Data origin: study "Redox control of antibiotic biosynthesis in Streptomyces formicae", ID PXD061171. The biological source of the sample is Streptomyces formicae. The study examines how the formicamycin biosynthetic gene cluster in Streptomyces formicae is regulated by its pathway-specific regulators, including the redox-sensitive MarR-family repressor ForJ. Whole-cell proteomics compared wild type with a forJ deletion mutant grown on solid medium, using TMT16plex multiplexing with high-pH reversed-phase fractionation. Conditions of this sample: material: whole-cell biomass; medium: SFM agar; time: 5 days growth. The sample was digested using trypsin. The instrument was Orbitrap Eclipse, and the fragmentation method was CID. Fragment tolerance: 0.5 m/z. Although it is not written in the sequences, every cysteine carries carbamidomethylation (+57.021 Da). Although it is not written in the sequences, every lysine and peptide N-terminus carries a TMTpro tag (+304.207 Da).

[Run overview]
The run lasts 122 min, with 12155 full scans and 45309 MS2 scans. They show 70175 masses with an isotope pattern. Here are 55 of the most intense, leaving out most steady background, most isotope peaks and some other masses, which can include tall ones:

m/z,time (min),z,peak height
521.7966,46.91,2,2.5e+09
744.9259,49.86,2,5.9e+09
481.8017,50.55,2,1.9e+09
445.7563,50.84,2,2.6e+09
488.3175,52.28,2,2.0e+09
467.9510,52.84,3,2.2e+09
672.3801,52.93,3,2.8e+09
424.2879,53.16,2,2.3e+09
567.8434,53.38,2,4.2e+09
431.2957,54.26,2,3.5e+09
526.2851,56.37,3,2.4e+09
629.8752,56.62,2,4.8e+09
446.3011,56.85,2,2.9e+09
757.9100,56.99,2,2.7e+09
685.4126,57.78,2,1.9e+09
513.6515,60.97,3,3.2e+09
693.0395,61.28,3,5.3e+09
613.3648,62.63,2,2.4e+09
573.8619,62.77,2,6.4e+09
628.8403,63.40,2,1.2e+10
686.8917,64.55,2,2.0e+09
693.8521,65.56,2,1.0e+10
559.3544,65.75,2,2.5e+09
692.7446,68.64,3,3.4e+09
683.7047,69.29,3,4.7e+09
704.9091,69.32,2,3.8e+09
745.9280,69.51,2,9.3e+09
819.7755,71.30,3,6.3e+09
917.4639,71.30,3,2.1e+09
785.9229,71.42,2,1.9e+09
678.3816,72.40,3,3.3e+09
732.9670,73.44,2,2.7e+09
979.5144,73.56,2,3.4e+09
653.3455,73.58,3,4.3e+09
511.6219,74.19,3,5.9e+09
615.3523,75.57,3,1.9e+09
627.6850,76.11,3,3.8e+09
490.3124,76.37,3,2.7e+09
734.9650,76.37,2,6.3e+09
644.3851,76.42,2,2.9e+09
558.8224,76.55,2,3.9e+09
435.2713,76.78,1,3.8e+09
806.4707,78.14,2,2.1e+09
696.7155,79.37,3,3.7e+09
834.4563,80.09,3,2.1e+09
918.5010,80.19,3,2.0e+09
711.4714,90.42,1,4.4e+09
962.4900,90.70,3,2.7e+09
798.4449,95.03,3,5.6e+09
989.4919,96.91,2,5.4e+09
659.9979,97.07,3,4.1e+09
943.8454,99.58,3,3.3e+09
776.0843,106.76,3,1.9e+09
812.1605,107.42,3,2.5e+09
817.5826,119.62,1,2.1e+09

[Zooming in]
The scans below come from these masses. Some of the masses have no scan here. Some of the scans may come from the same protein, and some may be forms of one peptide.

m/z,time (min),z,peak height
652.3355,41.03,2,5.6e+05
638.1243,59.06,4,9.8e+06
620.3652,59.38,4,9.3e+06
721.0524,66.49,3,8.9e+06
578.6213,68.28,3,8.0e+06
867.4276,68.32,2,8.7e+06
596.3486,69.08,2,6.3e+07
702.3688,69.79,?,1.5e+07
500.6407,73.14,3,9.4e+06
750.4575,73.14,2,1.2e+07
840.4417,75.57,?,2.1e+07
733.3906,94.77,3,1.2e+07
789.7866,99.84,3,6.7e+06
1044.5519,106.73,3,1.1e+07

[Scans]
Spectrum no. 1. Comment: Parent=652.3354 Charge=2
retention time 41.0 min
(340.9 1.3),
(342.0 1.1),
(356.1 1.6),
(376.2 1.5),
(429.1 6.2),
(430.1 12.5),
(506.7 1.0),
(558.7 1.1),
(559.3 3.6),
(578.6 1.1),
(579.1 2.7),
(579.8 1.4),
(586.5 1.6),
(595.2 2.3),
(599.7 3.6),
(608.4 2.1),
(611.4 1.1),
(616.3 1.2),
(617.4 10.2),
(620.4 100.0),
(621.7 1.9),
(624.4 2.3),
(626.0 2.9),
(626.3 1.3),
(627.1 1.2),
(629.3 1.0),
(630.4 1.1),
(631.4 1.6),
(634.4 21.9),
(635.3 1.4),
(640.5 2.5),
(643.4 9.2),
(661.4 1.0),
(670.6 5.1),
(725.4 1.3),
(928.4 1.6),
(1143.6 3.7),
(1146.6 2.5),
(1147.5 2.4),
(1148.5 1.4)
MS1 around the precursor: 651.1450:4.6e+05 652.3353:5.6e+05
Fragment annotation: -
First choice: not identified

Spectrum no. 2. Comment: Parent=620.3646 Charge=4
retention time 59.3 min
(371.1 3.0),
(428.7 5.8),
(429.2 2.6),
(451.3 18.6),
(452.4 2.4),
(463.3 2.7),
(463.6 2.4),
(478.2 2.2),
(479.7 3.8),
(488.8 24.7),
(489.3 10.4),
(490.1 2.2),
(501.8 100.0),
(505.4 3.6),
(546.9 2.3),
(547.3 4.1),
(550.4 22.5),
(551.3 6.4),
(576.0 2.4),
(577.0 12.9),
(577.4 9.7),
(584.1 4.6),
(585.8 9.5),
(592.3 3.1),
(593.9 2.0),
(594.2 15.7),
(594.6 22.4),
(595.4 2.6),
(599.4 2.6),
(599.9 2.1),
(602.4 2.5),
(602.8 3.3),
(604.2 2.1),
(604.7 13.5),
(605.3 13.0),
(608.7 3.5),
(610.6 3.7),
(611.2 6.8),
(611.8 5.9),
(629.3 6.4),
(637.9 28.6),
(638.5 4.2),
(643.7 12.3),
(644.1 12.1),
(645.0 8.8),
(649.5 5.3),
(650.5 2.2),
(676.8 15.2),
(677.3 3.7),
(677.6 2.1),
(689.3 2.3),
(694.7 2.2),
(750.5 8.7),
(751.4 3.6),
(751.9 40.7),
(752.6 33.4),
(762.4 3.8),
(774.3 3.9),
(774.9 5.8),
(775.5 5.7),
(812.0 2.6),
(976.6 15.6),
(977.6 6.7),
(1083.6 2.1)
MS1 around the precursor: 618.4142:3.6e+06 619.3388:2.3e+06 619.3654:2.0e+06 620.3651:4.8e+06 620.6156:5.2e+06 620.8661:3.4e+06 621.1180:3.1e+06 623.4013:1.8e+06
Fragment annotation:
* 451.3 = y1 +K
* 550.4 = y2 +V
* 649.5 = y3 +V
* 750.5 = y4 +T
* 976.6 = y6 +PE
* 488.8 = y6++
* 812.0 = y9++ +VKD
* 547.3 = b2 +IE
* 751.9 = b8++
* 501.8 = b8+++
* 577.0 = b10+++ +PE
* 643.7 = b12+++ +TV
* 676.8 = b13+++ +V
* 452.4 = y1 13C
* 551.3 = y2 13C
* 650.5 = y3 13C
* 751.4 = y4 13C
* 977.6 = y6 13C
First choice: IEGHDVKDPETVVK
Confidence: near certain, 99%
From: Elongation factor G (fusA, A0A291QDD4)

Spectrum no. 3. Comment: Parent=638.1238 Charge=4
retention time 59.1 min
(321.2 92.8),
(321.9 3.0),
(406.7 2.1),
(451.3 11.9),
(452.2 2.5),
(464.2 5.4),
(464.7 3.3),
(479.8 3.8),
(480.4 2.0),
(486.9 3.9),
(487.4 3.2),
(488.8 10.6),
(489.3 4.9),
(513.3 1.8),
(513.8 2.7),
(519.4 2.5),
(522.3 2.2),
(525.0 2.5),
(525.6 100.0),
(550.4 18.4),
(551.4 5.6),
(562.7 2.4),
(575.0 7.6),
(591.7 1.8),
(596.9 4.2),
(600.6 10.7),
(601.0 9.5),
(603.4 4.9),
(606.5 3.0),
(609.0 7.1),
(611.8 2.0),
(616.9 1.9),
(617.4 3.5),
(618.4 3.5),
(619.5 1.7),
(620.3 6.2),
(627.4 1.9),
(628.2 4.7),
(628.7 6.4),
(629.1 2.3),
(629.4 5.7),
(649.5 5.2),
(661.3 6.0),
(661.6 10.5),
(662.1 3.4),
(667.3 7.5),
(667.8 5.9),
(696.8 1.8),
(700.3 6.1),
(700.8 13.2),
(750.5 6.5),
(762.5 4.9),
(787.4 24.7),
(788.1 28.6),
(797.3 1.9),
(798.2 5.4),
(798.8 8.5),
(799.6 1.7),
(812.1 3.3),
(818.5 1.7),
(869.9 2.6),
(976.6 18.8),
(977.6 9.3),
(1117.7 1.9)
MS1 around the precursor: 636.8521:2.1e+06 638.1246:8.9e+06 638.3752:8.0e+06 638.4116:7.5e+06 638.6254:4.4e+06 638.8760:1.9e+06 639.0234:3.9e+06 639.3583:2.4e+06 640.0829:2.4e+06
Relative to scan 2, this peptide measures about 71.04 Da heavier. Recurring here: scan 2's y1, y2, y3, y4, y6, y6++ and y9++. Moved by the same mass, divided by the ion's charge: that scan's b2 to 618.4 (b3 here), b8++ to 787.4 (b9++ here), b8+++ to 525.6 (b9+++ here), b10+++ to 601.0 (b11+++ here), b13+++ to 700.8 (b14+++ here).
Fragment annotation:
* 451.3 = y1 +K
* 550.4 = y2 +V
* 649.5 = y3 +V
* 750.5 = y4 +T
* 976.6 = y6 +PE
* 488.8 = y6++
* 762.5 = y8++ +KD
* 812.1 = y9++ +V
* 489.3 = b2 +AI
* 618.4 = b3 +E
* 513.8 = b7++
* 787.4 = b9++ +KD
* 525.6 = b9+++
* 601.0 = b11+++ +PE
* 700.8 = b14+++ +TVV
* 452.2 = y1 13C
* 551.4 = y2 13C
* 619.5 = b3 13C
* 977.6 = y6 13C
First choice: AIEGHDVKDPETVVK
Confidence: near certain, 99%
From: Elongation factor G (fusA, A0A291QDD4)

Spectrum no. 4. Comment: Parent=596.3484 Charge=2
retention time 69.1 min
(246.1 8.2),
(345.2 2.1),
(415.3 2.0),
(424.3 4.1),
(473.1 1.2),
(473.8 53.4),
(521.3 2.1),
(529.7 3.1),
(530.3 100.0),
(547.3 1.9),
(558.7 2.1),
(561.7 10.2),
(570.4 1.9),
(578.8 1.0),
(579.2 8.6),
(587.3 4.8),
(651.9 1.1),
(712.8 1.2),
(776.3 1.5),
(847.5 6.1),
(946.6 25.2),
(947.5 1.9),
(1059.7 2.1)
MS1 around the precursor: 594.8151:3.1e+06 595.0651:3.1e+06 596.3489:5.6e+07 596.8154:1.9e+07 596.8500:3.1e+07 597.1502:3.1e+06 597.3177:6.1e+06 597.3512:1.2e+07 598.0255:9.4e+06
Fragment annotation:
* 246.1 = y2 +LN
* 345.2 = y3 +V
* 547.3 = b2 +LE
* 776.3 = b5 +AGT
* 847.5 = b6 +A
* 946.6 = b7 +V
* 1059.7 = b8 +L
* 587.3 = parent-H2O++
* 947.5 = b7 13C
First choice: LEAGTAVLN
Confidence: near certain, 99%
From: Elongation factor G (fusA, A0A291QDD4)

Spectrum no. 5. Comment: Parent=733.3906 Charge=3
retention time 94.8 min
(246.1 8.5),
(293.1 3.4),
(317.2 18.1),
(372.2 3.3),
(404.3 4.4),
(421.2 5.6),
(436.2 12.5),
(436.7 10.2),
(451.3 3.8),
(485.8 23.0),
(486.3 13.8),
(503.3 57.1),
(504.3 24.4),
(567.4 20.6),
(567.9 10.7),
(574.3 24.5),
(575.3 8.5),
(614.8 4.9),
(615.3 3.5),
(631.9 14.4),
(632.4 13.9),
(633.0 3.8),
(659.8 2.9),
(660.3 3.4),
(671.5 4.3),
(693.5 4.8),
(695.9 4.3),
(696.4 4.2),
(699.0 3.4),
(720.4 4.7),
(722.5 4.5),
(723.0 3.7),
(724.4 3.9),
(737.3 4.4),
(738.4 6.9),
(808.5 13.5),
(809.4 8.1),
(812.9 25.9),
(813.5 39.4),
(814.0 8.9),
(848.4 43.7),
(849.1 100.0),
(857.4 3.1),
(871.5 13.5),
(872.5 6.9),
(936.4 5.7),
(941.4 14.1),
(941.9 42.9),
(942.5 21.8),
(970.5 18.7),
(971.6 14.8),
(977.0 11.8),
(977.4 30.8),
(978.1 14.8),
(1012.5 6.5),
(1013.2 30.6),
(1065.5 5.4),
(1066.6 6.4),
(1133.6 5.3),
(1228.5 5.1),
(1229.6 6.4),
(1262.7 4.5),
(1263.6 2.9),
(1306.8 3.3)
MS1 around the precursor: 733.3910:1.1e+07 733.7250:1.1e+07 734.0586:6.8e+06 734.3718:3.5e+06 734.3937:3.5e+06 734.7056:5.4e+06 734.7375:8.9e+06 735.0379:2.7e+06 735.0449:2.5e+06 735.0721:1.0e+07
Fragment annotation:
* 246.1 = y2 +AR
* 317.2 = y3 +A
* 574.3 = y5 +AW
* 737.3 = y6 +Y
* 808.5 = y7 +A
* 936.4 = y8 +Q
* 1065.5 = y9 +E
* 1228.5 = y10 +Y
* 614.8 = y10++
* 404.3 = b1 +V
* 671.5 = b4 +VPA
* 871.5 = b6 +AE
* 436.2 = b6++
* 970.5 = b7 +V
* 485.8 = b7++
* 1133.6 = b8 +Y
* 567.4 = b8++
* 1262.7 = b9 +E
* 631.9 = b9++
* 695.9 = b10++ +Q
* 812.9 = b12++ +AY
* 941.9 = b14++ +AW
* 977.4 = b15++ +A
* 1012.5 = b16++ +A
* 724.4 = b5-H2O
* 722.5 = b11-H2O++
* 942.5 = a7
* 503.3 = b2 or y4
* 848.4 = y15++ or b13++
* 575.3 = y5 13C
* 809.4 = y7 13C
* 872.5 = b6 13C
* 971.6 = b7 13C
* 1263.6 = b9 13C
First choice: VVPAAEVYEQAYAWAAR
Confidence: near certain, 99%
From: enoyl-CoA hydratase (KY5_5599, A0A291QGH4)

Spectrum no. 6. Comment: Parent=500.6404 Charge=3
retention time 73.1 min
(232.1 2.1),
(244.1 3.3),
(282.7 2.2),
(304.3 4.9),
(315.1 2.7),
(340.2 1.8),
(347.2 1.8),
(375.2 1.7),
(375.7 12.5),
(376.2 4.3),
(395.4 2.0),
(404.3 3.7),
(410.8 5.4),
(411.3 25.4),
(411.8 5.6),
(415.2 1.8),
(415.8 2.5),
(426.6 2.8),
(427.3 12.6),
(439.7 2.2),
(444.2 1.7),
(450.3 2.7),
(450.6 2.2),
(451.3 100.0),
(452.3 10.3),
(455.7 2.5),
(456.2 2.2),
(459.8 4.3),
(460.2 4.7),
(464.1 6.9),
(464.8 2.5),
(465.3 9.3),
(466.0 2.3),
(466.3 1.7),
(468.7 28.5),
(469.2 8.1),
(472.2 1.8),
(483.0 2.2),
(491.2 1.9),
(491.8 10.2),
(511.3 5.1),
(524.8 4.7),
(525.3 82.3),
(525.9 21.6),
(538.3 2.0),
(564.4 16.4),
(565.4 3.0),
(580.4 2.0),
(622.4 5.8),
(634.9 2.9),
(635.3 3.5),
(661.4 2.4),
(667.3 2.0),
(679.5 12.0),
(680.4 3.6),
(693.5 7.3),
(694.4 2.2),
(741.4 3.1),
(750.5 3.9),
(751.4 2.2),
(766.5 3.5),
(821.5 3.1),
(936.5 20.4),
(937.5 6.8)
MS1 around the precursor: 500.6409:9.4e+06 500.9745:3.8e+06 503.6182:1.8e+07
Fragment annotation:
* 451.3 = y1 +K
* 564.4 = y2 +I
* 679.5 = y3 +D
* 622.4 = b3 +VFA
* 693.5 = b4 +A
* 821.5 = b6 +GA
* 411.3 = b6++
* 936.5 = b7 +D
* 468.7 = b7++
* 525.3 = b8++ +I
* 661.4 = y3-H2O
* 375.7 = y4++ or b5++
* 452.3 = y1 13C
* 565.4 = y2 13C
* 680.4 = y3 13C
* 694.4 = b4 13C
* 937.5 = b7 13C
First choice: VFAAGADIK
Confidence: near certain, 99%
From: enoyl-CoA hydratase (KY5_5599, A0A291QGH4)

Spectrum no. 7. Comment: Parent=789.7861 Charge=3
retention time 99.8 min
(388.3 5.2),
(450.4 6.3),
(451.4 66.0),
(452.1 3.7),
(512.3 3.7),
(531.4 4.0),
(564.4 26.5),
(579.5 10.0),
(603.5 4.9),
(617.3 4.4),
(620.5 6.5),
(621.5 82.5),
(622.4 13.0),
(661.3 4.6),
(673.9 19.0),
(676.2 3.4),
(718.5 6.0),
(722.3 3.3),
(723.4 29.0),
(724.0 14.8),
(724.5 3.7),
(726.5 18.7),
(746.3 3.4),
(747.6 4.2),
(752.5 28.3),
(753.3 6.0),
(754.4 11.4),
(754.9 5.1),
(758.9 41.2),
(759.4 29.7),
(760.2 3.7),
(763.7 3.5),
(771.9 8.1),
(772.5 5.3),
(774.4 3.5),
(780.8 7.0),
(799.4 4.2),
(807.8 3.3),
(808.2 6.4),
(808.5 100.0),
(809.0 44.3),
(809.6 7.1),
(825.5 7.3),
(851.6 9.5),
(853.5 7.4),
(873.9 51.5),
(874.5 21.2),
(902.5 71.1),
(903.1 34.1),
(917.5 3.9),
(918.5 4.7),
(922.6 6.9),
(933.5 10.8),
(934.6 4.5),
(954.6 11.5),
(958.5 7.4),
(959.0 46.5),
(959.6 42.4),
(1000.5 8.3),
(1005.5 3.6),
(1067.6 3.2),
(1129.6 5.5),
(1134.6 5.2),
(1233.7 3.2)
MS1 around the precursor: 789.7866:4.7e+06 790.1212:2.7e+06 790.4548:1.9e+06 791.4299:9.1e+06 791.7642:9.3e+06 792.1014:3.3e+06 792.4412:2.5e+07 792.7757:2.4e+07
Fragment annotation:
* 451.4 = y1 +K
* 564.4 = y2 +L
* 621.5 = y3 +G
* 752.5 = y4 +M
* 851.6 = y5 +V
* 922.6 = y6 +A
* 747.6 = b4
* 933.5 = b6 +SV
* 1233.7 = b10
* 673.9 = b11++ +I
* 723.4 = b12++ +V
* 758.9 = b13++ +A
* 808.5 = b14++ +V
* 873.9 = b15++ +M
* 902.5 = b16++ +G
* 959.0 = b17++ +L
* 603.5 = y3-H2O
* 622.4 = y3 13C
* 934.6 = b6 13C
First choice: EEIASVGAGDIVAVMGLK
Confidence: near certain, 99%
From: Elongation factor G (fusA, A0A291QDD4)

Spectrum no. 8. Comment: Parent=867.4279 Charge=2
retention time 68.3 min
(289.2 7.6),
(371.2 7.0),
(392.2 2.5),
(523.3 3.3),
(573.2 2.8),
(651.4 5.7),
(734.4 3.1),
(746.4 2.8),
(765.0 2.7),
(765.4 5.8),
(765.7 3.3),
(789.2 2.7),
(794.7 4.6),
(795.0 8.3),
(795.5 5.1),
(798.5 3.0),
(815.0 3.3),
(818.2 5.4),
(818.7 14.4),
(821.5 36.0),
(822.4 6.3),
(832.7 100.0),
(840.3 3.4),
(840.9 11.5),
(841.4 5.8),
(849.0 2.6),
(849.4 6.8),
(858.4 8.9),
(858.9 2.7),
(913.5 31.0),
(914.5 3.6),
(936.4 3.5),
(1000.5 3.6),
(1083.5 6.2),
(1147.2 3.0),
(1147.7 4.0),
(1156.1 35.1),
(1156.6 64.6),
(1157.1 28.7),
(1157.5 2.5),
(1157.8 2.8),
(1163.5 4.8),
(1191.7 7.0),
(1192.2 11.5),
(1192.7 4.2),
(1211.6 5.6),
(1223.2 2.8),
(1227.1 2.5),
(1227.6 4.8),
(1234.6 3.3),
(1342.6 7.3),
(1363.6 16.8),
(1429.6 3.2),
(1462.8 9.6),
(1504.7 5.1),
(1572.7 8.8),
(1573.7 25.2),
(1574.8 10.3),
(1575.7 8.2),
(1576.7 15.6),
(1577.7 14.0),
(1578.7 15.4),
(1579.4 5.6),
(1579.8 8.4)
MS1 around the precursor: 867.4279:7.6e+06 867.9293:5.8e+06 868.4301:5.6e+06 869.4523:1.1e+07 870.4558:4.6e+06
Fragment annotation:
* 371.2 = y3 +VPR
* 734.4 = y6 +YAE
* 821.5 = y7 +S
* 936.4 = y8 +D
* 1083.5 = y9 +F
* 1211.6 = y10 +Q
* 1342.6 = y11 +M
* 392.2 = b1 +S
* 523.3 = b2 +M
* 651.4 = b3 +Q
* 798.5 = b4 +F
* 913.5 = b5 +D
* 1000.5 = b6 +S
* 1163.5 = b7 +Y
* 1234.6 = b8 +A
* 1363.6 = b9 +E
* 1462.8 = b10 +V
* 858.4 = parent-H2O++
* 822.4 = y7 13C
* 914.5 = b5 13C
First choice: SMQFDSYAEVPR
Confidence: near certain, 99%
From: Elongation factor G (fusA, A0A291QDD4)

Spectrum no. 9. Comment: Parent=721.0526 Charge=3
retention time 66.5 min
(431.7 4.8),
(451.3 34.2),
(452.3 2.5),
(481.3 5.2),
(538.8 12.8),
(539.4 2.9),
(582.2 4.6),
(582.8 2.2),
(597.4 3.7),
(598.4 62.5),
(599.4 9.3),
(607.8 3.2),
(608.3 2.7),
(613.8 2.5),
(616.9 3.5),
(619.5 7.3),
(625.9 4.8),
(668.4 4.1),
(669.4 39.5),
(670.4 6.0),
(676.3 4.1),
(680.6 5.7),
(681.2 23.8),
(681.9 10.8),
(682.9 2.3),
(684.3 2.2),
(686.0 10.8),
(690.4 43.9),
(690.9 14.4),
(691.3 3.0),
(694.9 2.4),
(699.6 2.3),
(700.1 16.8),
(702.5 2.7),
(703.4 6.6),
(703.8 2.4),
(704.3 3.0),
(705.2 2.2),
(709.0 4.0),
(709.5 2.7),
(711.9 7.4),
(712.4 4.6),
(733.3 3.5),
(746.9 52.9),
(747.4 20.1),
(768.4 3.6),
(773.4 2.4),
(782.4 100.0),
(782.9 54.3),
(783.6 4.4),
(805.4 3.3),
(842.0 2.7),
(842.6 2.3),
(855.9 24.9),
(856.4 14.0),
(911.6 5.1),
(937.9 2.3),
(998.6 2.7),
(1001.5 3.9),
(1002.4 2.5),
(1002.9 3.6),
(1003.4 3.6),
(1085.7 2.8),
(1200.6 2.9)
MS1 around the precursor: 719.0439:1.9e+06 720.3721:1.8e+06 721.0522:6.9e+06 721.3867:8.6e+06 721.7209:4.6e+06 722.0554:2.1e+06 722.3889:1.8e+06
Fragment annotation:
* 451.3 = y1 +K
* 598.4 = y2 +F
* 669.4 = y3 +A
* 911.6 = y5 +EL
* 998.6 = y6 +S
* 1085.7 = y7 +S
* 1200.6 = y8 +D
* 538.8 = b7++
* 625.9 = b9++ +SS
* 690.4 = b10++ +E
* 746.9 = b11++ +L
* 681.2 = b10-H2O++
* 782.4 = y4 or b12++
* 855.9 = b13++ or y12-H2O++
* 452.3 = y1 13C
* 599.4 = y2 13C
* 670.4 = y3 13C
First choice: GAYHEVDSSELAFK
Confidence: near certain, 99%
From: Elongation factor G (fusA, A0A291QDD4)

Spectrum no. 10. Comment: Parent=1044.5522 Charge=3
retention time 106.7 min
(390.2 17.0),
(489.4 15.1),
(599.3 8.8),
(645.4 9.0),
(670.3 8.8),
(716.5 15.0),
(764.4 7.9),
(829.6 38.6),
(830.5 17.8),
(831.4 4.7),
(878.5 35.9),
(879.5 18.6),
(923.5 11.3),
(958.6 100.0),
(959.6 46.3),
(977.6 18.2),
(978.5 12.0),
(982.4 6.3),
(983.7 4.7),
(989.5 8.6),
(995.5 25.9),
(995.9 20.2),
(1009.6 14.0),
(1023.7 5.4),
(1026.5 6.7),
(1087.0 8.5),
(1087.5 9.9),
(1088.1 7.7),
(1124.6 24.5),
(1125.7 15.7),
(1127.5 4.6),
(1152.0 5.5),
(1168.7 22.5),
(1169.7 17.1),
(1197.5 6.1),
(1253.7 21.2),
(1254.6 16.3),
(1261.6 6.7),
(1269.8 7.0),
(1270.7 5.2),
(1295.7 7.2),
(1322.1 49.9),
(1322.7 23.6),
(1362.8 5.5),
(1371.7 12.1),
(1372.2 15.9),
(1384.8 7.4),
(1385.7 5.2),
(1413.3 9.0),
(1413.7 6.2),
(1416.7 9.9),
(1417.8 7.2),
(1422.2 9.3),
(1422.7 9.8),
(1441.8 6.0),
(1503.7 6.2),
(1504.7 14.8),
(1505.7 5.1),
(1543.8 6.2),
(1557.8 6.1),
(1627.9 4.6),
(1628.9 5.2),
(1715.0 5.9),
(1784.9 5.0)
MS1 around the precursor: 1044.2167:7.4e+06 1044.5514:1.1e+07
Fragment annotation:
* 879.5 = y6
* 1125.7 = y8 +FV
* 1504.7 = y11 +SYE
* 982.4 = y16++
* 1087.5 = y18++ +PI
* 1152.0 = y19++ +E
* 645.4 = b3 +VQI
* 716.5 = b4 +A
* 829.6 = b5 +I
* 958.6 = b6 +E
* 1168.7 = b8 +PI
* 1269.8 = b9 +T
* 1384.8 = b10 +D
* 1441.8 = b11 +G
* 1627.9 = b13 +DA
* 1715.0 = b14 +S
* 1557.8 = y12-H2O
* 1413.7 = a11
* 995.5 = b16-H2O++ or b16-NH3++
* 830.5 = b5 13C
* 959.6 = b6 13C
* 1169.7 = b8 13C
* 1270.7 = b9 13C
* 1385.7 = b10 13C
* 1505.7 = y11 13C
* 1628.9 = b13 13C
First choice: VQIAIEPITDGDASYEFVNKVTGG
Confidence: very likely, 90%
From: Elongation factor G (fusA, A0A291QDD4)

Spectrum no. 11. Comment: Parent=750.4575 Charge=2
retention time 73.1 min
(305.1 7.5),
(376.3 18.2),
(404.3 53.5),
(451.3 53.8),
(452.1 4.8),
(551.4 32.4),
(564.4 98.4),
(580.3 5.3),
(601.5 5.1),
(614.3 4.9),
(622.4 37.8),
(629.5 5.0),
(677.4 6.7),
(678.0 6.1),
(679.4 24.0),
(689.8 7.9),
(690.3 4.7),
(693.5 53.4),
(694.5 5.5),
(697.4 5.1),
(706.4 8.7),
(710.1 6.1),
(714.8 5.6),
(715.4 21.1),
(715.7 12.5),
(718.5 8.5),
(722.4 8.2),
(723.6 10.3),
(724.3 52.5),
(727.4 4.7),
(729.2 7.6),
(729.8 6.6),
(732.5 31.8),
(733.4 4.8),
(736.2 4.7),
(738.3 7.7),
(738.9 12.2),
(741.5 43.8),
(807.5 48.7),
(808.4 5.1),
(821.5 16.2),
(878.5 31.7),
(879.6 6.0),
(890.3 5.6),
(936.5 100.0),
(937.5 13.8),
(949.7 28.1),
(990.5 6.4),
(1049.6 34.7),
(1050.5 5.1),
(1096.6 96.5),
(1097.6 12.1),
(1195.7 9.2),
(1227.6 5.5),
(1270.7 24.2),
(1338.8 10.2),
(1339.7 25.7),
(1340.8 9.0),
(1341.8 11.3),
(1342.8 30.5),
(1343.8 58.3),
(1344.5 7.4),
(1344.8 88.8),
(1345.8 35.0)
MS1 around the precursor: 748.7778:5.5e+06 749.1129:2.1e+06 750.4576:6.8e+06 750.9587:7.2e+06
Same neutral mass as scan 6, in a different charge state and at about the same time. The peaks in common include scan 6's b3, b4, b6, b7, y1, y2 and y3.
Fragment annotation:
* 451.3 = y1 +K
* 564.4 = y2 +I
* 679.4 = y3 +D
* 807.5 = y5 +GA
* 878.5 = y6 +A
* 949.7 = y7 +A
* 1096.6 = y8 +F
* 404.3 = b1 +V
* 551.4 = b2 +F
* 622.4 = b3 +A
* 693.5 = b4 +A
* 821.5 = b6 +GA
* 936.5 = b7 +D
* 1049.6 = b8 +I
* 732.5 = b5-H2O
* 376.3 = a1
* 741.5 = parent-H2O++
* 694.5 = b4 13C
* 808.4 = y5 13C
* 879.6 = y6 13C
* 937.5 = b7 13C
* 1050.5 = b8 13C
* 1097.6 = y8 13C
First choice: VFAAGADIK
Confidence: near certain, 99%
From: enoyl-CoA hydratase (KY5_5599, A0A291QGH4)

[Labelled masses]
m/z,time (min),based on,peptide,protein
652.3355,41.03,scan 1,unassigned,-
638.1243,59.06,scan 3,AIEGHDVKDPETVVK,fusA
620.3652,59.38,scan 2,IEGHDVKDPETVVK,fusA
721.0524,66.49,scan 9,GAYHEVDSSELAFK,fusA
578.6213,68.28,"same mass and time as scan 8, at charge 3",SMQFDSYAEVPR,fusA
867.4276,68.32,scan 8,SMQFDSYAEVPR,fusA
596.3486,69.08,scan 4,LEAGTAVLN,fusA
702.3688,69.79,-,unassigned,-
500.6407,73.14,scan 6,VFAAGADIK,enoyl-CoA hydratase (A0A291QGH4)
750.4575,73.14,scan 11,VFAAGADIK,enoyl-CoA hydratase (A0A291QGH4)
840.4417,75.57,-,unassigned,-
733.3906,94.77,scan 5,VVPAAEVYEQAYAWAAR,enoyl-CoA hydratase (A0A291QGH4)
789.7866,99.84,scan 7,EEIASVGAGDIVAVMGLK,fusA
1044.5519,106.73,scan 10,VQIAIEPITDGDASYEFVNKVTGG,fusA

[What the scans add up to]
- Scans 2, 3, 4, 7, 8, 9 and 10: 7 peptides of Elongation factor G (fusA, A0A291QDD4). These scans cover residues 299-313, 348-356, 377-394, 523-546, 584-597 and 684-695 of its 708 residues.
- Scans 5, 6 and 11: 2 peptides of enoyl-CoA hydratase (KY5_5599, A0A291QGH4). These scans cover residues 56-64 and 177-193 of its 255 residues.